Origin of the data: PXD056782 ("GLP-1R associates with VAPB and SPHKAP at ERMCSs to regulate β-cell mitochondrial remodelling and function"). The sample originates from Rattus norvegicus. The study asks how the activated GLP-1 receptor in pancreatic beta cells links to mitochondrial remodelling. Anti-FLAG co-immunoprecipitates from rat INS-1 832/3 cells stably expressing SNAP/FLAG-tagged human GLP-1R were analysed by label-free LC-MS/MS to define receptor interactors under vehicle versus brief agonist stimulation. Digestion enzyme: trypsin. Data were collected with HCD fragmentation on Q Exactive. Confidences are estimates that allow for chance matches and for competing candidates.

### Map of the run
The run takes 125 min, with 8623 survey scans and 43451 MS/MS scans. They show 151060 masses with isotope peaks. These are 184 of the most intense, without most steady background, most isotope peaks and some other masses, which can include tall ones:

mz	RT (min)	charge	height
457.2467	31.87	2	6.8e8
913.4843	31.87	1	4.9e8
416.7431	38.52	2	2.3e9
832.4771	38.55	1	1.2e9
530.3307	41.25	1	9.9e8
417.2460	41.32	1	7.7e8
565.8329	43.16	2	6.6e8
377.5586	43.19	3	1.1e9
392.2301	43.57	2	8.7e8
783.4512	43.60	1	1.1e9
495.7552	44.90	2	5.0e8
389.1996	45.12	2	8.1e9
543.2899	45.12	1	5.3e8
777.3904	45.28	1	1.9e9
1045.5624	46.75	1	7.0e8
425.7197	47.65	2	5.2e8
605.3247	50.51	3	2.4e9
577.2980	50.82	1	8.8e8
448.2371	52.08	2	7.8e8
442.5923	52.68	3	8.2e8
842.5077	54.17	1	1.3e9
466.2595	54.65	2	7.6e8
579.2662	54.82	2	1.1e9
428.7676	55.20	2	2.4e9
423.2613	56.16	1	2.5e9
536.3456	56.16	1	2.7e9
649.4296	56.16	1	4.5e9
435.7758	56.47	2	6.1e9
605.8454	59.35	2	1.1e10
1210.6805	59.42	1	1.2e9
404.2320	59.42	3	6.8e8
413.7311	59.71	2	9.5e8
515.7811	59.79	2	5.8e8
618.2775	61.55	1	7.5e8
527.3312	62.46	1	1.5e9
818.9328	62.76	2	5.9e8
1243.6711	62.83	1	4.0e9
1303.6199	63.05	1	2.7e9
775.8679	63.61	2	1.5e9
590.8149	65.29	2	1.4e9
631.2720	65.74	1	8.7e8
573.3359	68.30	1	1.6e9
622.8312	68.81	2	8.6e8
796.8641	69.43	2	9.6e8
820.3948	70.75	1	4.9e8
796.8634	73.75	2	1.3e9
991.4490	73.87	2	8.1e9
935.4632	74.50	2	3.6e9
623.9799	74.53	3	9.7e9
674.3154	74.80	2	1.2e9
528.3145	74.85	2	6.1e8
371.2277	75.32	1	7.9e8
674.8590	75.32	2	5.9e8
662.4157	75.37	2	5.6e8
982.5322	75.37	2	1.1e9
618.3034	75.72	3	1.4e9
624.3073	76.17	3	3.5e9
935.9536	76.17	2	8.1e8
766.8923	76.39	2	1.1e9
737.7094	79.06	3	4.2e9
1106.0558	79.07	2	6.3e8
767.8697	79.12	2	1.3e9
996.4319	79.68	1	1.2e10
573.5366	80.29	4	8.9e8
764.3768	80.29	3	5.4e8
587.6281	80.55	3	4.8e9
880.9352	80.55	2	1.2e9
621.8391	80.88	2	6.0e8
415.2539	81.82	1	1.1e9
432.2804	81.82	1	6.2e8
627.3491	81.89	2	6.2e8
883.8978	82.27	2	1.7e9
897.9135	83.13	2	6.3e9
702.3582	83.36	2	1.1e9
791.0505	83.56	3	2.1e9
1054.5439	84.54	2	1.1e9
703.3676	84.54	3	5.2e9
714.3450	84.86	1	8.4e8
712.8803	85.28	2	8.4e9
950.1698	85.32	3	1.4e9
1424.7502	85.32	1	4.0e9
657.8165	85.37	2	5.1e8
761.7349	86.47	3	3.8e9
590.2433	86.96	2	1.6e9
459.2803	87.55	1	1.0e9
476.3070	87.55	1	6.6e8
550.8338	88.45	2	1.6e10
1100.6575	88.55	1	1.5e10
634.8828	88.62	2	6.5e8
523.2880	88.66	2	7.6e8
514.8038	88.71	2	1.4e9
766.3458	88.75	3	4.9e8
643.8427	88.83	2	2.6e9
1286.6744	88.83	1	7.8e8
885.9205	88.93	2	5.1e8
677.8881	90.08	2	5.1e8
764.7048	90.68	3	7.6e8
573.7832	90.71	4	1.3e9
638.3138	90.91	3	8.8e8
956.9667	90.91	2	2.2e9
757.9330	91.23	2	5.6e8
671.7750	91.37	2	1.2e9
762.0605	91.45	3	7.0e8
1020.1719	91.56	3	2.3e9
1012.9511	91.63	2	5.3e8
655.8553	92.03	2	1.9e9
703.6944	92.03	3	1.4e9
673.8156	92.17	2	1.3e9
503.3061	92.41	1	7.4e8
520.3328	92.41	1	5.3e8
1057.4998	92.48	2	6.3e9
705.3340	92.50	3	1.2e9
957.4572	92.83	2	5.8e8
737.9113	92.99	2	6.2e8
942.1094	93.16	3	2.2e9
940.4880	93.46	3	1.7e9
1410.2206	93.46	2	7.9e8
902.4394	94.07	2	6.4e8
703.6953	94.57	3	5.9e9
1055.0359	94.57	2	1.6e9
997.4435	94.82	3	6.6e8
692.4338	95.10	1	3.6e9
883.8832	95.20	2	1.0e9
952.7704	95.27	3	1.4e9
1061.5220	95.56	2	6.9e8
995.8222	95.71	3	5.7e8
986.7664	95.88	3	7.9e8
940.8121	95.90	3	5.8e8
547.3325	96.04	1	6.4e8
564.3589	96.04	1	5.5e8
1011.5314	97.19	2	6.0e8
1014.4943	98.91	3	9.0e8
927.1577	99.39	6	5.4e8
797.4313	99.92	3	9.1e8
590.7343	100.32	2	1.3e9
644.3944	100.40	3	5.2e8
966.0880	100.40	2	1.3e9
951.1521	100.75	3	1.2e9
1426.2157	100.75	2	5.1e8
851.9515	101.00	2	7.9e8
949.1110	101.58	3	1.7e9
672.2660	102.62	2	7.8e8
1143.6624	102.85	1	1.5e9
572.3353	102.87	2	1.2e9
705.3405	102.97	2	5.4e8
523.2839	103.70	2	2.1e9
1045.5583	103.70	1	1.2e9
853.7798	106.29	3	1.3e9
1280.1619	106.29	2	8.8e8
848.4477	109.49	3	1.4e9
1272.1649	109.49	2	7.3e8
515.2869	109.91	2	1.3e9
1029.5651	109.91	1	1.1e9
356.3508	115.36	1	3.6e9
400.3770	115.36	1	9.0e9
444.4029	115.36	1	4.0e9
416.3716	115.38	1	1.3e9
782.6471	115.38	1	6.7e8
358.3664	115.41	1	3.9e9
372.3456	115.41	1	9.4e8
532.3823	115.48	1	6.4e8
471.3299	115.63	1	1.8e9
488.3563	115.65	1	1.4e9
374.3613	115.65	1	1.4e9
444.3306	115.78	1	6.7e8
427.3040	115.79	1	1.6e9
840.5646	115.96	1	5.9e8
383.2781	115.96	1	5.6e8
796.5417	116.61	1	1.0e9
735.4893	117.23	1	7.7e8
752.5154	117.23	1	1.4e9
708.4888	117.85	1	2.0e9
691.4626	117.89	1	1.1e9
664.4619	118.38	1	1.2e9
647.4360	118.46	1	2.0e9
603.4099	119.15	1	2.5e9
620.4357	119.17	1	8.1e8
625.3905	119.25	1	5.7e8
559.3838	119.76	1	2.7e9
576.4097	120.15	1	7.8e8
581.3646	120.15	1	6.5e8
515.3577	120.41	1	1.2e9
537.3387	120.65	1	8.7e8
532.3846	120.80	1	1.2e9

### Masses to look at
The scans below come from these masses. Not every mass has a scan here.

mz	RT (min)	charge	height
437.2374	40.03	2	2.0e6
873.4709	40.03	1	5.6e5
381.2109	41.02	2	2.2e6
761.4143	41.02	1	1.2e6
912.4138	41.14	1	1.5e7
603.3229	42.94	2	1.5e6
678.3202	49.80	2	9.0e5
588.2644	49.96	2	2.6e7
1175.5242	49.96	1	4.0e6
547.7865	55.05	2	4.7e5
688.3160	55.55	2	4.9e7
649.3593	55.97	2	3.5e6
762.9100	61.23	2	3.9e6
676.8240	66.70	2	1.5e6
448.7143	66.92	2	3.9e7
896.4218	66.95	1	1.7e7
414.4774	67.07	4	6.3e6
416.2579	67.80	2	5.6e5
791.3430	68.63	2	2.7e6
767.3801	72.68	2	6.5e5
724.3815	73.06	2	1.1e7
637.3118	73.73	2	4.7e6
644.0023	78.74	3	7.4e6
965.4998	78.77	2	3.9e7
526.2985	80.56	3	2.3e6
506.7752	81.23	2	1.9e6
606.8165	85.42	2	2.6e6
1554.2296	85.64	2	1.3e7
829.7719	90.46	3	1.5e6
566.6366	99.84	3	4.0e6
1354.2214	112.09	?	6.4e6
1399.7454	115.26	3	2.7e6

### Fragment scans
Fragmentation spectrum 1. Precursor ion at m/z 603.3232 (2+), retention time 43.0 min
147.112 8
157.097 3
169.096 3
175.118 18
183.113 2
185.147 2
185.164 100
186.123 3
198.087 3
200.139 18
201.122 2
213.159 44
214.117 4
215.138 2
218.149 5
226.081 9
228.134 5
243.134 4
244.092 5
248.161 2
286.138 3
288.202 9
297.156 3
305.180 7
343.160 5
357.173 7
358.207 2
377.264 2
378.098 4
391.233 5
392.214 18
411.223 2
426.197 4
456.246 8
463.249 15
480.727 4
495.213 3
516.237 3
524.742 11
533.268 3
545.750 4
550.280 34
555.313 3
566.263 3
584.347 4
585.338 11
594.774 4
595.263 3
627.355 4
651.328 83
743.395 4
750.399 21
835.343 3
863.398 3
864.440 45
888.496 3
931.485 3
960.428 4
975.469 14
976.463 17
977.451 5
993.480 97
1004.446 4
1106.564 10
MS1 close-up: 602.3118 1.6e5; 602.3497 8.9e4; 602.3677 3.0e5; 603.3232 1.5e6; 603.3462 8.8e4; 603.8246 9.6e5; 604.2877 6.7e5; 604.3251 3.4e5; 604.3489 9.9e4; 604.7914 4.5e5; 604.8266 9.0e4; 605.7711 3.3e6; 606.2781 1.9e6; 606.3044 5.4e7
Sequence: VIENVTSASSAK, probability 0.99
Annotation: 185.164: a2, 993.480: y10, 651.328: y7, 864.440: y9, 213.159: b2, 550.280: y6, 750.399: y8, 200.139: y2-H2O, 392.214: y4, 976.463: y10-NH3, 463.249: y5, 975.469: y10-H2O, 1106.564: y11, 226.081: int EN-H2O, 456.246: b4, 147.112: y1, 357.173: int IEN, 305.180: y3, 244.092: int EN, 343.160: int ENV, 218.149: y2, 243.134: int IE, 214.117: int NV, 743.395: b7, 555.313: b5, 186.123: int NV-CO, 201.122: y2-NH3, 215.138: int IE-CO

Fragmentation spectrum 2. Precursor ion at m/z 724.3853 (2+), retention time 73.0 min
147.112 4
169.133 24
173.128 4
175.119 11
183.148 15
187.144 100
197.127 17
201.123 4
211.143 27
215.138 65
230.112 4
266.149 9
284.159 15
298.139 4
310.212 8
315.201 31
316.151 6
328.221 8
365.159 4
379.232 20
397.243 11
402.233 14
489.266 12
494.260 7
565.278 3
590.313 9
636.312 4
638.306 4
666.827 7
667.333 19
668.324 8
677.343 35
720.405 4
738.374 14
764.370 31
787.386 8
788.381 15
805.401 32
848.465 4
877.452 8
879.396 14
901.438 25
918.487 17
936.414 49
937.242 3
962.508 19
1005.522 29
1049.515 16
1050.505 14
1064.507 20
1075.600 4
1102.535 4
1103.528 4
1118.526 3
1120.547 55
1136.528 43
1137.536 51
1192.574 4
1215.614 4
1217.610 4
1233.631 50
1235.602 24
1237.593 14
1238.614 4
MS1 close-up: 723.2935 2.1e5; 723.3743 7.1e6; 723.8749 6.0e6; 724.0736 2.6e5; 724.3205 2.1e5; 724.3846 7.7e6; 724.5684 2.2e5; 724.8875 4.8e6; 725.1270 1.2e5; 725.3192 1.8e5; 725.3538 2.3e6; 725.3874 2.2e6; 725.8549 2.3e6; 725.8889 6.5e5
Sequence: TLLDSLQSTSSPAK, probability 0.99
Annotation: 187.144: a2, 215.138: b2, 1120.547: y11, 1233.631: y12, 677.343: y7, 805.401: y8, 315.201: y3, 1005.522: y10, 197.127: b2-H2O, 918.487: y9, 788.381: y8-NH3, 402.233: y4, 489.266: y5, 590.313: y6, 328.221: b3, 787.386: y8-H2O, 310.212: b3-H2O, 494.260: y10-H2O++, 316.151: int LDS, 1103.528: y11-NH3, 298.139: int LDS-H2O, 1215.614: y12-H2O, 1102.535: y11-H2O, 201.123: y2-NH3, 147.112: y1

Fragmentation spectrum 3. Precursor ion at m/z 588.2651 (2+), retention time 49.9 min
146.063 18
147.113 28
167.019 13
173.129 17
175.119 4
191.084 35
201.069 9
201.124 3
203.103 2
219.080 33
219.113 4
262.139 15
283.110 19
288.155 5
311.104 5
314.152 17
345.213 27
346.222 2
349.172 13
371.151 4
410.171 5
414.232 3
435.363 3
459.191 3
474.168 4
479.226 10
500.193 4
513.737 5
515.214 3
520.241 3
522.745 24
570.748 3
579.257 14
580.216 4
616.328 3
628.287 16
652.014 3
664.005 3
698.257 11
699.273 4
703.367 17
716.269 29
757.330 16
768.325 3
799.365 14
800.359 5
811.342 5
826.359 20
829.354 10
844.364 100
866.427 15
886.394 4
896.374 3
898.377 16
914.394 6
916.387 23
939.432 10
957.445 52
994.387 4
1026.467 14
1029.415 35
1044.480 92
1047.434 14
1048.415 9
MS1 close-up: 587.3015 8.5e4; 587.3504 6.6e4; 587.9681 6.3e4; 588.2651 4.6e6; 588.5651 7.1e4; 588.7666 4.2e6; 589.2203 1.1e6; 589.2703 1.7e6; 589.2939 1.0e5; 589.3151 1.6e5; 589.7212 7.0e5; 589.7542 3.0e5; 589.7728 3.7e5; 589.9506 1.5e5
Sequence: MSISEGTVSDK + a sodium ion in place of a proton (+21.982 Da) (site open), probability 0.90
Annotation: 844.364: y8, 1044.480: y10, 957.445: y9, 1029.415: b10, 191.084: a2, 219.080: b2, 147.113: y1, 522.745: y10++, 826.359: y8-H2O, 173.129: int SI-CO, 314.152: b3-H2O, 757.330: y7, 262.139: y2, 579.257: precursor-H2O++, 1026.467: y10-H2O, 349.172: y3, 479.226: y9++, 939.432: y9-H2O, 201.069: b2-H2O, 914.394: b9, 288.155: int SIS, 513.737: y10-H2O++, 886.394: a9, 896.374: b9-H2O, 201.124: int SI

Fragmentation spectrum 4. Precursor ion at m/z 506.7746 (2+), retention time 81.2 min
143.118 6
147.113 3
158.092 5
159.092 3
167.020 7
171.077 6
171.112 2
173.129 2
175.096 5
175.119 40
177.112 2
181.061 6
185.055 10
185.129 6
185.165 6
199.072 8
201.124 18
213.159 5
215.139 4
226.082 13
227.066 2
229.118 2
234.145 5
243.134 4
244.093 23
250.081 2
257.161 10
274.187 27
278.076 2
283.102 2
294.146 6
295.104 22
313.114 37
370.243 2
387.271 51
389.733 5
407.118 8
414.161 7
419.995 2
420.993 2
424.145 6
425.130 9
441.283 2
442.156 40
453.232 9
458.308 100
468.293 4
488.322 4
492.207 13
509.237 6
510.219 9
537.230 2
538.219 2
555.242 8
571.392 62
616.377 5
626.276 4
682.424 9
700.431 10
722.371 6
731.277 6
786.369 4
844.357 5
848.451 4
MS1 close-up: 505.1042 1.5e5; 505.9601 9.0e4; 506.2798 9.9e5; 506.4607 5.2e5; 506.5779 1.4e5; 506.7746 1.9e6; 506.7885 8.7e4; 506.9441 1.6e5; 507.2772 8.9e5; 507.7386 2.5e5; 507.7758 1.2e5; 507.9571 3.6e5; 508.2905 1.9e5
Sequence: [-17.0265]-QSNELALVR, probability 0.99
Annotation: 458.308: y4, 571.392: y5, 387.271: y3, 175.119: y1, 442.156: b4, 313.114: b3, 274.187: y2, 244.093: int NE, 295.104: b3-H2O, 226.082: int NE-H2O, 700.431: y6, 257.161: y2-NH3, 682.424: y6-H2O, 425.130: b4-NH3, 555.242: b5, 199.072: b2, 414.161: a4, 185.129: int LA, 181.061: b2-H2O, 171.077: a2, 185.165: int LV-CO, 424.145: b4-H2O, 213.159: int LV, 158.092: y1-NH3, 243.134: int EL, 215.139: int EL-CO, 626.276: b6, 538.219: b5-NH3, 441.283: y4-NH3, 537.230: b5-H2O, 370.243: y3-NH3

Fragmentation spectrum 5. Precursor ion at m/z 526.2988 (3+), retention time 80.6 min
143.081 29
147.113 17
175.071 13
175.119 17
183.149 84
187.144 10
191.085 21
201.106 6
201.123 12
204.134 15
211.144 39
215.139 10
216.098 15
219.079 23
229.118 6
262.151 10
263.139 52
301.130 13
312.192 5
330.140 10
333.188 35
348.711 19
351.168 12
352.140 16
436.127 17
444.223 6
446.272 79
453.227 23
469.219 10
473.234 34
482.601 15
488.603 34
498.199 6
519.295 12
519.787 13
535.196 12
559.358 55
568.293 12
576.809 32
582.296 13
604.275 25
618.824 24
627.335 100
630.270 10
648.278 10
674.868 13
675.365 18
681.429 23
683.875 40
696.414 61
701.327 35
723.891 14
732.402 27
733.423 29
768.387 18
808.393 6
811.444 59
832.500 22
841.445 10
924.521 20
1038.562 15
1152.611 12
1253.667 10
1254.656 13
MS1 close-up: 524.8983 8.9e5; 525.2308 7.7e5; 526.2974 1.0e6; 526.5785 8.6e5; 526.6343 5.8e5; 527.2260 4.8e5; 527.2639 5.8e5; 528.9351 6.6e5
Sequence: IPLTNNLDHLLASR, probability 0.99
Annotation: 627.335: y11++, 183.149: a2, 446.272: y4, 696.414: y6, 811.444: y7, 559.358: y5, 683.875: y12++, 211.144: b2, 333.188: y3, 488.603: y13+++, 576.809: y10++, 732.402: y13++, 618.824: y11-NH3++, 924.521: y8, 348.711: y6++, 675.365: y12-NH3++, 175.119: y1, 1038.562: y9, 216.098: int TN, 723.891: y13-NH3++, 674.868: y12-H2O++, 519.787: y9++, 1152.611: y10, 568.293: y10-NH3++, 201.123: int LD-CO, 1253.667: y11, 187.144: int LT-CO, 330.140: int TNN, 215.139: int LT, 262.151: y2, 229.118: int LD, 312.192: int PLT

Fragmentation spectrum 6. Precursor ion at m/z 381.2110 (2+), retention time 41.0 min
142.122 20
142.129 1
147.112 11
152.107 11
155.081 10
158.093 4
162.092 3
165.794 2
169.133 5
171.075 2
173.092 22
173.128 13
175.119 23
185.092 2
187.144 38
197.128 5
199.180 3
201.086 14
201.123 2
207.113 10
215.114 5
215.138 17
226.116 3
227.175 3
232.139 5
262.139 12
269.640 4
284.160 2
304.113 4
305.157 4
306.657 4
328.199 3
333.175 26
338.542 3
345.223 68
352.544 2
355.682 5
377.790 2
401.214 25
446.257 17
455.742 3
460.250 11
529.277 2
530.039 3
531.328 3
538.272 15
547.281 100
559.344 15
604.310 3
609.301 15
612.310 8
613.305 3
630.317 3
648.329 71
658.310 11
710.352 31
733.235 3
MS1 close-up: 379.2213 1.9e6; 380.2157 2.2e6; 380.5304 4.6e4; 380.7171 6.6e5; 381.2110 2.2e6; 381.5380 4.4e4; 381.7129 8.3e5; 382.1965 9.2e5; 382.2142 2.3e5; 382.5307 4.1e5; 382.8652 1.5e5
Sequence: LTSDLGR, probability 0.99
Annotation: 547.281: y5, 648.329: y6, 345.223: y3, 187.144: a2, 175.119: y1, 215.138: b2, 460.250: y4, 232.139: y2, 215.114: y2-NH3, 197.128: b2-H2O, 304.113: int TSD, 158.093: y1-NH3, 630.317: y6-H2O, 328.199: y3-NH3, 284.160: b3-H2O

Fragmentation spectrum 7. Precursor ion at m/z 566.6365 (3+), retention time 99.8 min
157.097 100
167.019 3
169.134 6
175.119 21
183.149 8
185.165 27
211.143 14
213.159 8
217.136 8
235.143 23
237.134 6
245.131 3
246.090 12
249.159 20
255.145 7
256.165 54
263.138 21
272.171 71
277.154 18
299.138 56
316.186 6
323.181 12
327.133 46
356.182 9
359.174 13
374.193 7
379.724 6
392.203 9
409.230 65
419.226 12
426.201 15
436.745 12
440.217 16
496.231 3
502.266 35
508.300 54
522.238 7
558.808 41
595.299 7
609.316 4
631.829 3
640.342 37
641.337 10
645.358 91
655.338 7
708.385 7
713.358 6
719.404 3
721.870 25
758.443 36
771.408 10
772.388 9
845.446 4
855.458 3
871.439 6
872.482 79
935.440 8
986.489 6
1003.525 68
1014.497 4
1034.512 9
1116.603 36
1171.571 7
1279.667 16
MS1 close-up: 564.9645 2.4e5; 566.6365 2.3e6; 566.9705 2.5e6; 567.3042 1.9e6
Sequence: [+43.0058]-IVYYLMNIHVHPR, probability 0.90
Annotation: 157.097: b1, 645.358: y5, 872.482: y7, 272.171: y2, 1003.525: y8, 409.230: y3, 299.138: int YY-CO, 508.300: y4, 256.165: b2, 327.133: int YY, 558.808: y9++, 640.342: y10++, 758.443: y6, 1116.603: y9, 502.266: y8++, 721.870: y11++, 235.143: int VY-CO, 263.138: int VY, 175.119: y1, 249.159: int YL-CO, 277.154: int YL, 440.217: int YYL, 1279.667: y10, 426.201: int VYY, 359.174: int LMN, 436.745: y7++, 419.226: b3, 246.090: int MN, 323.181: y5++, 771.408: y12++, 392.203: y3-NH3, 217.136: int LM-CO, 255.145: y2-NH3, 374.193: int HVH, 522.238: int YLMN, 986.489: y8-NH3, 237.134: int HV, 713.358: y11-NH3++, 379.724: y6++, 855.458: y7-NH3, 245.131: int LM, 496.231: int MNIH, 631.829: y10-NH3++

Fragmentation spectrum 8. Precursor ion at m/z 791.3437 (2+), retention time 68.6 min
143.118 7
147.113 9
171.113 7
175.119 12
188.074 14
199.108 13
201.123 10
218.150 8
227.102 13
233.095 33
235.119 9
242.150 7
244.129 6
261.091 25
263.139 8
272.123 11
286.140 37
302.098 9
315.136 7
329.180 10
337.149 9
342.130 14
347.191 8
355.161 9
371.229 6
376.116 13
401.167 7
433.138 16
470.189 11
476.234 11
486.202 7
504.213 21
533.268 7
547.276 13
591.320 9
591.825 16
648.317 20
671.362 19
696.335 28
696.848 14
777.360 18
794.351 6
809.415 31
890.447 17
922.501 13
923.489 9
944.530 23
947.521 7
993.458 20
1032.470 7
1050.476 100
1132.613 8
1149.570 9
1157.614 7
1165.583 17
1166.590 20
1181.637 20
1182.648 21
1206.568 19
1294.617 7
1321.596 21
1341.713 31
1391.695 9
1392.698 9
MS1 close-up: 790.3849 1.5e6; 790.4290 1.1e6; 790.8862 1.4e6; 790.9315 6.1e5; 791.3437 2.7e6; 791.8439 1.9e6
Sequence: MEDGVGCLETAEEAK, probability 0.99
Annotation: 1050.476: y10, 233.095: a2, 261.091: b2, 1321.596: y13, 648.317: y6, 993.458: y9, 1206.568: y12, 777.360: y7, 890.447: y8, 433.138: b4, 547.276: y5, 376.116: b3, 476.234: y4, 272.123: int DGV, 201.123: y2-NH3, 329.180: y3-H2O, 302.098: int EDG, 147.113: y1, 218.150: y2, 347.191: y3, 401.167: int EDGV, 1032.470: y10-H2O
Likely also present: STPEDQILYQTER, 2+, precursor 790.38. Ions: 175.119: y1, 286.140: b3, 533.268: y4, 696.335: y5, 809.415: y6, 922.501: y7, 1165.583: y9, 1294.617: y10

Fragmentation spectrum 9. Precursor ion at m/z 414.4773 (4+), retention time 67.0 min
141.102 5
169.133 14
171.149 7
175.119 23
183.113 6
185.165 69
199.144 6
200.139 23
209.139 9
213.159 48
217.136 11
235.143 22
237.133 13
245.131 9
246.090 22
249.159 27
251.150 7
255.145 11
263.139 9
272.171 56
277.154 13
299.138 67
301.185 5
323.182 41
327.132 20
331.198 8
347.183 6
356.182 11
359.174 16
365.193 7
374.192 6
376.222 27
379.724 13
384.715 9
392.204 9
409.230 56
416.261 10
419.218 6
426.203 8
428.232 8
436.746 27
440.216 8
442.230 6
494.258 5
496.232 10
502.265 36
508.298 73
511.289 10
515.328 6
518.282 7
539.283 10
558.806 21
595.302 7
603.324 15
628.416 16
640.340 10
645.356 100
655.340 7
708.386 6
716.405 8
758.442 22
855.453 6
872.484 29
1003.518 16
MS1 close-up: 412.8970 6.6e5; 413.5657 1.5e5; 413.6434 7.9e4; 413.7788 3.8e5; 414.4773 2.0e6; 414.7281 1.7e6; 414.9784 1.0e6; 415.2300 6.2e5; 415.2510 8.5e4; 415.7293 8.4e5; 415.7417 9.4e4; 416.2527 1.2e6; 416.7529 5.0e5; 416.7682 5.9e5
Relative to scan 7, this peptide measures about 43.01 Da lighter. The peaks in common include that scan's y6, y6++, y7, y7++, y8, y8++, y9++ and y10++. Moved by the same mass: scan 7's b2 to 213.159, b3 to 376.222.
Sequence: IVYYLMNIHVHPR, probability 0.99
Annotation: 645.356: y5, 508.298: y4, 185.165: a2, 299.138: int YY-CO, 272.171: y2, 409.230: y3, 213.159: b2, 323.182: y5++, 502.265: y8++, 872.484: y7, 249.159: int YL-CO, 376.222: b3, 436.746: y7++, 175.119: y1, 235.143: int VY-CO, 246.090: int MN, 758.442: y6, 558.806: y9++, 327.132: int YY, 1003.518: y8, 359.174: int LMN, 277.154: int YL, 237.133: int HV, 379.724: y6++, 255.145: y2-NH3, 217.136: int LM-CO, 640.340: y10++, 511.289: a4, 539.283: b4, 496.232: int MNIH, 263.139: int VY, 392.204: y3-NH3, 245.131: int LM, 209.139: int HV-CO, 426.203: int VYY, 428.232: y7-NH3++, 440.216: int YYL, 251.150: int IH, 365.193: int NIH, 855.453: y7-NH3, 374.192: int HVH, 494.258: b12+++

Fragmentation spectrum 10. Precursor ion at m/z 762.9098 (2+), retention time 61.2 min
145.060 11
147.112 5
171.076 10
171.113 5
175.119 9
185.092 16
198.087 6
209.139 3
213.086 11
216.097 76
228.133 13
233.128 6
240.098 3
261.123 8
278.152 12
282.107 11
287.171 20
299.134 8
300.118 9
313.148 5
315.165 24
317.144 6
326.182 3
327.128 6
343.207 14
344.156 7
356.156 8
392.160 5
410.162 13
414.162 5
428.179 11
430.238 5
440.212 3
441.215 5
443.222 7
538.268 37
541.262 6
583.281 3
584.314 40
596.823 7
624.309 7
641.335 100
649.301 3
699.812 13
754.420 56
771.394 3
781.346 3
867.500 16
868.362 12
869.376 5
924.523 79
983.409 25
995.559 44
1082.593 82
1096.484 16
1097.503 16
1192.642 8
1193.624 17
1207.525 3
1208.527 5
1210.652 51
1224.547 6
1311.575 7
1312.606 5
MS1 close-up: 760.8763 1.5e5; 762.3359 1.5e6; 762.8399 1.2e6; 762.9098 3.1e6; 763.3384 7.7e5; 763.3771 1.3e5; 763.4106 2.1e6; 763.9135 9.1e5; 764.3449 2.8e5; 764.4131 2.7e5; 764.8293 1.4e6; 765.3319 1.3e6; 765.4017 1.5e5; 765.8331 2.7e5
Sequence: SGAVQSAGLLGPGSPAR, probability 0.99
Annotation: 641.335: y7, 1082.593: y12, 924.523: y10, 216.097: b3, 754.420: y8, 1210.652: y13, 995.559: y11, 584.314: y6, 315.165: b4, 287.171: a4, 1193.624: y13-NH3, 185.092: int SP, 867.500: y9, 343.207: y3, 228.133: int VQ, 145.060: b2, 175.119: y1, 1192.642: y13-H2O, 299.134: int GPGS, 344.156: int QSAG, 624.309: y7-NH3, 443.222: b5, 596.823: y13-H2O++, 198.087: b3-H2O, 171.113: int AV, 313.148: int GSPA, 430.238: y4, 771.394: b9, 583.281: b7-H2O, 326.182: y3-NH3

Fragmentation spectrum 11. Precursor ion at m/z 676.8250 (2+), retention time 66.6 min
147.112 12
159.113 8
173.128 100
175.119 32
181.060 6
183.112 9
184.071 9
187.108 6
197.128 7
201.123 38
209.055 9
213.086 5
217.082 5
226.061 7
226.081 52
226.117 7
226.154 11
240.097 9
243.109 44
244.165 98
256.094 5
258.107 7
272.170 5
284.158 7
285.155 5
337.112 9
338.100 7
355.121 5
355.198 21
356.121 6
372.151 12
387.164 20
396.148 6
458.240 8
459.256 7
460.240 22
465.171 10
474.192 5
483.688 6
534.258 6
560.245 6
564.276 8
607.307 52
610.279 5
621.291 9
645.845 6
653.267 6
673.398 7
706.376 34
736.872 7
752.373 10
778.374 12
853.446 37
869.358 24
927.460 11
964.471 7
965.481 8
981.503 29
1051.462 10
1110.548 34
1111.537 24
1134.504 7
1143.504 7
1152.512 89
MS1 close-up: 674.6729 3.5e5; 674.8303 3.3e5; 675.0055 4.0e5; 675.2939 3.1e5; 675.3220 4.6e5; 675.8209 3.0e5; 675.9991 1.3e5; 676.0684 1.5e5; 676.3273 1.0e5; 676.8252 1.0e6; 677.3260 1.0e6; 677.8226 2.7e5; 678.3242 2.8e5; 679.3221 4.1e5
Sequence: NQEQFVFSEPK, probability 0.99
Annotation: 244.165: y2, 226.081: b2-NH3, 607.307: y5, 243.109: b2, 853.446: y7, 1110.548: y9, 706.376: y6, 981.503: y8, 460.240: y4, 355.198: y3-H2O, 372.151: b3, 147.112: y1, 226.154: y2-H2O, 240.097: int QE-H2O, 965.481: y8-NH3 13C, 964.471: y8-NH3, 258.107: int QE, 217.082: int SE, 355.121: b3-NH3

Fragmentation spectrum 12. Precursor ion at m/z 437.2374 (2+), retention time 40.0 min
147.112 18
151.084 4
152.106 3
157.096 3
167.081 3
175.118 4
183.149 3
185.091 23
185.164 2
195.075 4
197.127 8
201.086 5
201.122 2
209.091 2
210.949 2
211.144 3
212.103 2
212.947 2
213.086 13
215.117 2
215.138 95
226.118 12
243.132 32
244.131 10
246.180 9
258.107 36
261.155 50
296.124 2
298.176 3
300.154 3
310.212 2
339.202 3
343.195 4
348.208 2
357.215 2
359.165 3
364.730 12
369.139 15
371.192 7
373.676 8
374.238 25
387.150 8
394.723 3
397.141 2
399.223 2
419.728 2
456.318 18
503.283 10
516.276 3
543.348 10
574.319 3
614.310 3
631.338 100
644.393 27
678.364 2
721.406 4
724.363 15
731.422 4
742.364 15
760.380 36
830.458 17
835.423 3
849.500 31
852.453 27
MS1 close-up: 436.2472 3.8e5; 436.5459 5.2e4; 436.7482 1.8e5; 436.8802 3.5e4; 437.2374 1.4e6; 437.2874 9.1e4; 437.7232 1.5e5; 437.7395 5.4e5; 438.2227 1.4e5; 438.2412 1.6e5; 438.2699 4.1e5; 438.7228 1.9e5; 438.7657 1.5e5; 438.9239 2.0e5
Sequence: LEGAEINK, probability 0.99
Annotation: 631.338: y6, 215.138: a2, 261.155: y2, 760.380: y7, 258.107: int EGA, 243.132: b2, 374.238: y3, 147.112: y1, 742.364: y7-H2O, 244.131: y2-NH3, 503.283: y4, 387.150: int EGAE, 371.192: b4, 201.086: int AE, 343.195: a4, 574.319: y5, 300.154: b3, 614.310: y6-NH3, 357.215: y3-NH3

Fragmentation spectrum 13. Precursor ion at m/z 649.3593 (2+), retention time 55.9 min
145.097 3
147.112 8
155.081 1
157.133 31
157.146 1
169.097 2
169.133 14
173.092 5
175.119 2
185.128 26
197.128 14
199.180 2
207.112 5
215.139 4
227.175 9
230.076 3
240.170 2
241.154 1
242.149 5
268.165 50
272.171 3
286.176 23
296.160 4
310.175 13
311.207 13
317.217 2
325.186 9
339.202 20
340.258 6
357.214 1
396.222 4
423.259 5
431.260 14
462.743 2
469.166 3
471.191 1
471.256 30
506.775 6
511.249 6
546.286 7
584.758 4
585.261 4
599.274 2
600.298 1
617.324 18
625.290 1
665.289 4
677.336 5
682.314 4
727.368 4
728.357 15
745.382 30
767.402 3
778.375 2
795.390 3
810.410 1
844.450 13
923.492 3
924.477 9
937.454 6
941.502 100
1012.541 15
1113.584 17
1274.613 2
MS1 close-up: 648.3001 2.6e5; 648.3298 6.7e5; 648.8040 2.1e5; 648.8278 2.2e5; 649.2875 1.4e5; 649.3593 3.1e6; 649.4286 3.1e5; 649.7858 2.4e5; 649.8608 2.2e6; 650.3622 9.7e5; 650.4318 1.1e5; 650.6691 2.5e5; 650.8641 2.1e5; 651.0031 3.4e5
Sequence: ALTAPVQADNGIK, probability 0.99
Annotation: 941.502: y9, 268.165: b3-H2O, 157.133: a2, 471.256: y9++, 745.382: y7, 185.128: b2, 286.176: b3, 339.202: b4-H2O, 617.324: y6, 1113.584: y11, 1012.541: y10, 728.357: y7-NH3, 431.260: y4, 169.133: int PV-CO, 197.128: int PV, 844.450: y8, 325.186: int PVQ, 924.477: y9-NH3, 147.112: y1, 546.286: y5, 511.249: int PVQAD, 506.775: y10++, 173.092: int TA, 396.222: int APVQ, 215.139: int LT, 727.368: y7-H2O, 923.492: y9-H2O, 230.076: int DN, 145.097: int TA-CO, 169.097: int AP, 317.217: y3, 462.743: y9-NH3++, 600.298: y6-NH3, 357.214: b4, 155.081: int TA-H2O, 625.290: int PVQADN

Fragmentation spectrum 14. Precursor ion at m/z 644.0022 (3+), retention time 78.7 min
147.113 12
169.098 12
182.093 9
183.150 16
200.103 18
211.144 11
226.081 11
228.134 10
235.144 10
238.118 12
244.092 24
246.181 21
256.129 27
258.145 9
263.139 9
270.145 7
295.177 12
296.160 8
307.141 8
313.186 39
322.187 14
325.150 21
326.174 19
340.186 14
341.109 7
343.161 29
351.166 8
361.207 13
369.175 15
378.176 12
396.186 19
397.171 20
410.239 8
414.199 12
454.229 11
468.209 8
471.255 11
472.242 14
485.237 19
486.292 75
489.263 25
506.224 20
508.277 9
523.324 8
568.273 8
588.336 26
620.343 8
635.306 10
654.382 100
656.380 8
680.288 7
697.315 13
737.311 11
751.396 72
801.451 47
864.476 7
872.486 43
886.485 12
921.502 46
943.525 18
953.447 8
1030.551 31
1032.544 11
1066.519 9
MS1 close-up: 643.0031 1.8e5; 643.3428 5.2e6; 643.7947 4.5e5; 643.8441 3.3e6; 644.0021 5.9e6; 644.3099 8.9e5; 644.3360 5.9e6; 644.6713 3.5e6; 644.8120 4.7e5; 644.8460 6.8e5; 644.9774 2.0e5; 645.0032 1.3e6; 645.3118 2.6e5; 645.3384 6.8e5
Sequence: QAIPLDQNEGIYVQDVK, probability 0.99
Annotation: 751.396: y6, 921.502: y8, 313.186: b3, 343.161: int VQD, 588.336: y5, 489.263: y4, 246.181: y2, 506.224: int YVQD, 200.103: b2, 472.242: y4-NH3, 361.207: y3, 697.315: int PLDQNE, 295.177: b3-H2O, 414.199: int NEGI, 147.113: y1, 471.255: y4-H2O, 1032.544: y9-H2O, 454.229: int PLDQ, 1066.519: b10, 182.093: b2-H2O, 296.160: b3-NH3, 620.343: b6-H2O, 568.273: int PLDQN, 410.239: b4, 523.324: b5, 864.476: y7

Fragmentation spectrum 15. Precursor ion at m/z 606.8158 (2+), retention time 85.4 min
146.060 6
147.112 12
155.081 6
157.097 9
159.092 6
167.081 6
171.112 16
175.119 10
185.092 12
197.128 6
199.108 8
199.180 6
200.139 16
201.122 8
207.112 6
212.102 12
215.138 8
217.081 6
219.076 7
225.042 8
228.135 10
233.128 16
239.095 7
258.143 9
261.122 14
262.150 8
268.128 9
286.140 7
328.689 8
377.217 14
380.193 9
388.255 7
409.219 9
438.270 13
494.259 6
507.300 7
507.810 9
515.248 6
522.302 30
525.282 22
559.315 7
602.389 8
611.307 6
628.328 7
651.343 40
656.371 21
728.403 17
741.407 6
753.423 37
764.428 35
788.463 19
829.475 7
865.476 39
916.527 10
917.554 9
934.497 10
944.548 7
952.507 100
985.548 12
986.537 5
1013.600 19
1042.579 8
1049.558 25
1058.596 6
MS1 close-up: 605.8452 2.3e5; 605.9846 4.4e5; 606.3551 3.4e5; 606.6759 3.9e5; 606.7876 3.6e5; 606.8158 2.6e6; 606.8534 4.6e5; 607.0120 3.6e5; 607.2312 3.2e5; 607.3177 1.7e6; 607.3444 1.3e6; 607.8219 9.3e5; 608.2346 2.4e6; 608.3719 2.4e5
Sequence: YPSTLELFSR, probability 0.99
Annotation: 952.507: y8, 651.343: y5, 865.476: y7, 764.428: y6, 522.302: y4, 1049.558: y9, 525.282: y9++, 233.128: a2, 261.122: b2, 185.092: int PS, 934.497: y8-H2O, 175.119: y1, 268.128: int PST-H2O, 409.219: y3, 157.097: int PS-CO, 262.150: y2, 215.138: int TL, 286.140: int PST, 197.128: int TL-H2O, 167.081: int PS-H2O
Likely also present: ILSAENIPNLPPGGGLAGK, 3+, precursor 606.68. Ions: 147.112: y1, 388.255: y4, 559.315: y7, 628.328: b6, 656.371: y8, 741.407: b7, 753.423: y9

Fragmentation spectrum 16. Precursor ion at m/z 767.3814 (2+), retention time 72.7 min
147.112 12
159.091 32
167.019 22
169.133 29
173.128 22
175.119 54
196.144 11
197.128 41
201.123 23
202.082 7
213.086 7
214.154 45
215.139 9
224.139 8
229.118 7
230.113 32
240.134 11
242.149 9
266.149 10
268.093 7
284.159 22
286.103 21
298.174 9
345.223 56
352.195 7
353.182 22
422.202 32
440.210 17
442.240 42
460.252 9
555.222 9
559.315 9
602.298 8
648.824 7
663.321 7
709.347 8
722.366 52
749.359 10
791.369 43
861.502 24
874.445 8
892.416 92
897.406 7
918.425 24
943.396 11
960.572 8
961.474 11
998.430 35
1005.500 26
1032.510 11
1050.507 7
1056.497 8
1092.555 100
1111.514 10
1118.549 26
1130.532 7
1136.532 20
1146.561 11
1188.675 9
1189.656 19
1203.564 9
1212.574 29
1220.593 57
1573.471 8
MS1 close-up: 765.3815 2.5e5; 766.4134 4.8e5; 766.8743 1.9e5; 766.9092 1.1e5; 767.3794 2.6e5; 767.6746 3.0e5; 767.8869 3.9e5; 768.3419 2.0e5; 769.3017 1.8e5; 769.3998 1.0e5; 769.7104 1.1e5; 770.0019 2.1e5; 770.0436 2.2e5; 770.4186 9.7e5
Sequence: ASVENASLEDLAEGK via the M+1 peak, probability 0.55
Annotation: 998.430: b10-H2O, 147.112: y1, 961.474: y9, 1146.561: y11, 1032.510: y10, 240.134: b3-H2O, 1111.514: b11-H2O, 874.445: y8

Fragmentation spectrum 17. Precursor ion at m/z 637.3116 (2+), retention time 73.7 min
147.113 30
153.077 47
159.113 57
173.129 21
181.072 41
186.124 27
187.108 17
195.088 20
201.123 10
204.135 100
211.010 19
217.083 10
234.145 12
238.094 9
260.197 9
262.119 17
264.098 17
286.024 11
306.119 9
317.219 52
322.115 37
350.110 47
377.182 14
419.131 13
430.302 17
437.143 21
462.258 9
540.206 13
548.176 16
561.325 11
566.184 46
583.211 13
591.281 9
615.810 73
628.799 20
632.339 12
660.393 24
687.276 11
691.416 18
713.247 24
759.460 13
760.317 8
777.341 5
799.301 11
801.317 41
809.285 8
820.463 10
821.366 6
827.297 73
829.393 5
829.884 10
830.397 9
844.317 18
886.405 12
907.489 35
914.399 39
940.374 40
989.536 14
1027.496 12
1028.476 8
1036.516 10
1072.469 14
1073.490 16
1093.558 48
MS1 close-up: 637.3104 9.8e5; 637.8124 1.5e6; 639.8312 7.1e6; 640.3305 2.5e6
Sequence: [+43.0058]-HGESEFNLLGK, probability 0.90
Annotation: 204.135: y2, 827.297: b7-NH3, 317.219: y3, 1093.558: y10, 153.077: a1, 181.072: b1, 940.374: b8-NH3, 907.489: y8, 147.113: y1, 186.124: y2-H2O, 628.799: precursor-NH3++, 691.416: y6, 844.317: b7, 430.302: y4, 262.119: int FN, 187.108: y2-NH3, 583.211: b5, 217.083: int ES, 820.463: y7, 238.094: b2

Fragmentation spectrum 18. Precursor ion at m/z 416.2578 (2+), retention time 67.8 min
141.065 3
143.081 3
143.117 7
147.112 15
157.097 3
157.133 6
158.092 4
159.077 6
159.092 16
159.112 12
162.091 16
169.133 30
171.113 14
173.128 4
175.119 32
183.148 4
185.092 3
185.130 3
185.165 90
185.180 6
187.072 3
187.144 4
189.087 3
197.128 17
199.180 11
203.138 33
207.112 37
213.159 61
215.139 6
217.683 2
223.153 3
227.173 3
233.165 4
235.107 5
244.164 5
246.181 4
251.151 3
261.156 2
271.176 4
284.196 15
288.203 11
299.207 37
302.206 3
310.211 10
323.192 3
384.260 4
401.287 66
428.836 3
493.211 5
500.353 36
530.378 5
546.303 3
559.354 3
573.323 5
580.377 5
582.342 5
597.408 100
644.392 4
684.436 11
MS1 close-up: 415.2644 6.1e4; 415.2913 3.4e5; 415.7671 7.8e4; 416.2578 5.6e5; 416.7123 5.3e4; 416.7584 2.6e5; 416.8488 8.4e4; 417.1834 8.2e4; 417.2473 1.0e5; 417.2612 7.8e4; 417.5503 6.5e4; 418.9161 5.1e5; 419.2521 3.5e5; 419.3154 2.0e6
Sequence: FSPVLIR, probability 0.99
Annotation: 597.408: y5, 185.165: int VL-CO, 401.287: y3, 213.159: int VL, 299.207: y5++, 207.112: a2, 500.353: y4, 175.119: y1, 169.133: int PV-CO, 197.128: int PV, 684.436: y6, 199.180: int LI-CO, 288.203: y2, 310.211: int PVL, 235.107: b2, 580.377: y5-NH3, 158.092: y1-NH3, 384.260: y3-NH3, 271.176: y2-NH3, 185.092: int SP, 157.097: int SP-CO, 227.173: int LI

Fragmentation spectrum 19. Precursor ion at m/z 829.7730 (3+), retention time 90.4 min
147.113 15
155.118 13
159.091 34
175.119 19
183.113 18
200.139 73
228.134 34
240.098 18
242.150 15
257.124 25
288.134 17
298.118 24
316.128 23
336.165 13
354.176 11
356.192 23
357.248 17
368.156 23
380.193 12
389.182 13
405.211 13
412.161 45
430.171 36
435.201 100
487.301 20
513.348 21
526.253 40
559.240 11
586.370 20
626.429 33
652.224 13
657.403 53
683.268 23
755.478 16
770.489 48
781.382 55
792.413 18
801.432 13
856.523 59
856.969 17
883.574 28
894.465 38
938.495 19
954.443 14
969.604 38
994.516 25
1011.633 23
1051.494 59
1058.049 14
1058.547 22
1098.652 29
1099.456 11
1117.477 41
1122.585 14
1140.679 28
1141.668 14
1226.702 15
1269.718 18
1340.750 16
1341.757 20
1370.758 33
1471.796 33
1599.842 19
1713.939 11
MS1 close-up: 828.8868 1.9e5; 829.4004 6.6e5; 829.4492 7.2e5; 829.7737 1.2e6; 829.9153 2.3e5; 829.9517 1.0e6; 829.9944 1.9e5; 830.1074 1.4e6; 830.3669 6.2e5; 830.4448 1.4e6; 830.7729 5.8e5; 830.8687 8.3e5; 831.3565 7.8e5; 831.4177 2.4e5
Sequence: NLQQQYLQMNQEITELRPLK, probability 0.99
Annotation: 200.139: a2, 856.523: y7, 969.604: y8, 228.134: b2, 1471.796: y12, 626.429: y5, 1098.652: y9, 356.192: b3, 1058.547: y17-NH3++ 13C, 513.348: y4, 1341.757: y11 13C, 938.495: y15++, 1599.842: y13, 856.969: y14++, 357.248: y3, 755.478: y6, 1340.750: y11, 147.113: y1, 1226.702: y10, 1058.049: y17-NH3++, 405.211: int QYL

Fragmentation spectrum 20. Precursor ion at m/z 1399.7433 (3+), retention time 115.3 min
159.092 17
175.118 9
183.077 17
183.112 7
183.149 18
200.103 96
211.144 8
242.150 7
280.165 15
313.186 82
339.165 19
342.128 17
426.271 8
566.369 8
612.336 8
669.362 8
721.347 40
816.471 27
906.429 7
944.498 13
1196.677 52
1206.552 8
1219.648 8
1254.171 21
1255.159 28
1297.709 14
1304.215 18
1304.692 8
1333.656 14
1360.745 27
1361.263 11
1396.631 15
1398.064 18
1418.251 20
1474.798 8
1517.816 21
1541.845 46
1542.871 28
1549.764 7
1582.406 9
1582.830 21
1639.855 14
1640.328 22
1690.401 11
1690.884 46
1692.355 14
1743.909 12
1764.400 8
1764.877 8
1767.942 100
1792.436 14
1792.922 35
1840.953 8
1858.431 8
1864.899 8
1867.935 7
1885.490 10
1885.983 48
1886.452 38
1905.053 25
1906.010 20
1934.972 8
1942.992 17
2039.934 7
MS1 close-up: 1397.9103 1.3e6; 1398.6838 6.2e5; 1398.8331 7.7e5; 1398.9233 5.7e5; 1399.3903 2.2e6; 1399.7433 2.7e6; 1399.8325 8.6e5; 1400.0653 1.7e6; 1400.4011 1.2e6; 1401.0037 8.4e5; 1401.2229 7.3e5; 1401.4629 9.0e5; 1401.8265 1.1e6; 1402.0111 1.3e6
Sequence: AQLLGEGFTDESLDLVAASLFLHPEPFTPPSVPQVGFLR via the M+2 peak, probability 0.90
Annotation: 1767.942: y16, 200.103: b2, 313.186: b3, 1196.677: y11, 1541.845: y14, 1792.922: y33++ 13C, 816.471: y7, 1517.816: y28++, 1254.171: y23++, 183.077: b2-NH3, 1639.855: y30++, 1792.436: y33++, 944.498: y17-NH3++, 175.118: y1, 612.336: b6, 426.271: b4, 669.362: b7, 242.150: int QL

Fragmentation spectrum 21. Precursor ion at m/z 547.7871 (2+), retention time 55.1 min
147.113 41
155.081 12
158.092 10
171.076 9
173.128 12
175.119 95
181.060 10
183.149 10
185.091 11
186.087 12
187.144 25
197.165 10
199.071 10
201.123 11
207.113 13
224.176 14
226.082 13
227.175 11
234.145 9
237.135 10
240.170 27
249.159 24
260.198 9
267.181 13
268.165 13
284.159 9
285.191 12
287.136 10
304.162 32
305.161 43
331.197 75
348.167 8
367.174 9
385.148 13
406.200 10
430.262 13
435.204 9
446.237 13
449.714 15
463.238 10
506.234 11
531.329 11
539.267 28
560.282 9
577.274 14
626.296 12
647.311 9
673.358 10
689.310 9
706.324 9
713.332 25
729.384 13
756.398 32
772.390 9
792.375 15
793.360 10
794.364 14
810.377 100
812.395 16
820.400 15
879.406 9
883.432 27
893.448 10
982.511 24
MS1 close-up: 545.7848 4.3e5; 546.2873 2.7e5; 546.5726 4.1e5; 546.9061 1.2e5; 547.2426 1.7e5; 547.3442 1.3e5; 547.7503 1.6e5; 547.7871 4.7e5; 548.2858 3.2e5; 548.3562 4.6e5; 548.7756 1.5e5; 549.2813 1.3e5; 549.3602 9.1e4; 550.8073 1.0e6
Sequence: [+43.0058]-KLPSYGMQK, probability 0.90
Annotation: 810.377: y7, 147.113: y1, 539.267: precursor-NH3++, 713.332: y6, 792.375: y7-H2O, 820.400: b7, 267.181: b2-H2O, 268.165: b2-NH3, 626.296: y5, 285.191: b2, 793.360: y7-NH3

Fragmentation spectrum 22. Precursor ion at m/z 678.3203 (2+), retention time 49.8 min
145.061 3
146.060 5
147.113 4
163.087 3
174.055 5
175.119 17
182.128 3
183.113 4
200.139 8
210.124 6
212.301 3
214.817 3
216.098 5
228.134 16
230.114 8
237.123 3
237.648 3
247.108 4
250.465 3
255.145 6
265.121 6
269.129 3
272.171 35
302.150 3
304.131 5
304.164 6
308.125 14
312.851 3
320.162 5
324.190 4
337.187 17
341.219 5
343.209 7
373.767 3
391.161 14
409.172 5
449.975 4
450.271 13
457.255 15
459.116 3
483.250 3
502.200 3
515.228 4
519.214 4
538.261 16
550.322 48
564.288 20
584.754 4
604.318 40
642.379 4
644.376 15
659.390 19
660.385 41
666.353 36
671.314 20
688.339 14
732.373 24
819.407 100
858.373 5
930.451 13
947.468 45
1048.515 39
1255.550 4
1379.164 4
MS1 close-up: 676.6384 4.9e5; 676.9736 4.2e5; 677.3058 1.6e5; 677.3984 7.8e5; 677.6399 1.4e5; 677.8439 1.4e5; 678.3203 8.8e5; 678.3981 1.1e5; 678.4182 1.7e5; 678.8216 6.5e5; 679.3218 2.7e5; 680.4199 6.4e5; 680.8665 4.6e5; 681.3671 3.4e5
Sequence: SGYTQSQFNAPR, probability 0.99
Annotation: 819.407: y7, 947.468: y8, 604.318: y5, 1048.515: y9, 272.171: y2, 732.373: y6, 175.119: y1, 457.255: y4, 391.161: b4-H2O, 308.125: b3, 930.451: y8-NH3, 230.114: int TQ, 343.209: y3, 255.145: y2-NH3, 265.121: int YT, 216.098: int QS, 409.172: b4, 519.214: b5-H2O, 247.108: int YT-H2O, 237.123: int YT-CO, 145.061: b2

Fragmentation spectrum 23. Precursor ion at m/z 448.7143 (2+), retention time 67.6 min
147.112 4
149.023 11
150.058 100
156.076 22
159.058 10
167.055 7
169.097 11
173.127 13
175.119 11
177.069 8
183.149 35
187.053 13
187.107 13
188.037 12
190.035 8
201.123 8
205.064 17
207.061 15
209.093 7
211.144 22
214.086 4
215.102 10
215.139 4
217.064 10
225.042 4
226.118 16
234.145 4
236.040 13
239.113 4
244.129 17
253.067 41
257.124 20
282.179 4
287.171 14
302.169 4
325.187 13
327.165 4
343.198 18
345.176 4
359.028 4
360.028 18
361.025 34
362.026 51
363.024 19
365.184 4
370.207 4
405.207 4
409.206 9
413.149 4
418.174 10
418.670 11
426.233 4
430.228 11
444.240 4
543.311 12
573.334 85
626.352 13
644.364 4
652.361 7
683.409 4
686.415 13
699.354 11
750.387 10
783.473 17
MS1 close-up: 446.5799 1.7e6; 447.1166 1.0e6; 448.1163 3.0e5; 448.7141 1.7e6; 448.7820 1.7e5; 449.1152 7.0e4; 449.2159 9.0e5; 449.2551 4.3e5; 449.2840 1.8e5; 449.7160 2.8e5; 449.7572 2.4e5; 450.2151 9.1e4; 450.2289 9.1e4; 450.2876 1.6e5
Sequence: DKVSLTCM, probability 0.99
Annotation: 150.058: y1, 253.067: y2, 343.198: b3, 244.129: b2, 226.118: b2-H2O, 626.352: b6-H2O, 325.187: b3-H2O, 543.311: b5, 430.228: b4, 644.364: b6, 365.184: b7-H2O++, 302.169: int SLT

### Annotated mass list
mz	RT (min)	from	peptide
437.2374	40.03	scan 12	LEGAEINK
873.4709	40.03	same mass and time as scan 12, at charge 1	LEGAEINK
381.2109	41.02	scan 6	LTSDLGR
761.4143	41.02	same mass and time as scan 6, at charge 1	LTSDLGR
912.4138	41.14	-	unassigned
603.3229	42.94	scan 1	VIENVTSASSAK
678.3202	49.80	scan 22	SGYTQSQFNAPR
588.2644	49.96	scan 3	MSISEGTVSDK with a sodium ion in place of a proton (+21.982 Da); the site is not settled
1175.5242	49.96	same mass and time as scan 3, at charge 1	MSISEGTVSDK with a sodium ion in place of a proton (+21.982 Da); the site is not settled
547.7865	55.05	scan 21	[+43.0058]-KLPSYGMQK
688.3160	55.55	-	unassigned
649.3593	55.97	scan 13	ALTAPVQADNGIK
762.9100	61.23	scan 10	SGAVQSAGLLGPGSPAR
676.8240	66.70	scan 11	NQEQFVFSEPK
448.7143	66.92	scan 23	DKVSLTCM
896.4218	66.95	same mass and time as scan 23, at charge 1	DKVSLTCM
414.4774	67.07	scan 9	IVYYLMNIHVHPR
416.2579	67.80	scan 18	FSPVLIR
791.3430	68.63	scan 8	MEDGVGCLETAEEAK
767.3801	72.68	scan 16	ASVENASLEDLAEGK via the M+1 peak (uncertain)
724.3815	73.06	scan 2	TLLDSLQSTSSPAK
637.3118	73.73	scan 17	[+43.0058]-HGESEFNLLGK
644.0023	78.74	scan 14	QAIPLDQNEGIYVQDVK
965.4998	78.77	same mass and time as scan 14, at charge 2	QAIPLDQNEGIYVQDVK
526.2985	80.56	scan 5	IPLTNNLDHLLASR
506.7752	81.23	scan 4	[-17.0265]-QSNELALVR
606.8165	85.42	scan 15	YPSTLELFSR
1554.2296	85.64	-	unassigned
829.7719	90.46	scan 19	NLQQQYLQMNQEITELRPLK
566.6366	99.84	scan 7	[+43.0058]-IVYYLMNIHVHPR
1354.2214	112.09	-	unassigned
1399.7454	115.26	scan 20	AQLLGEGFTDESLDLVAASLFLHPEPFTPPSVPQVGFLR via the M+2 peak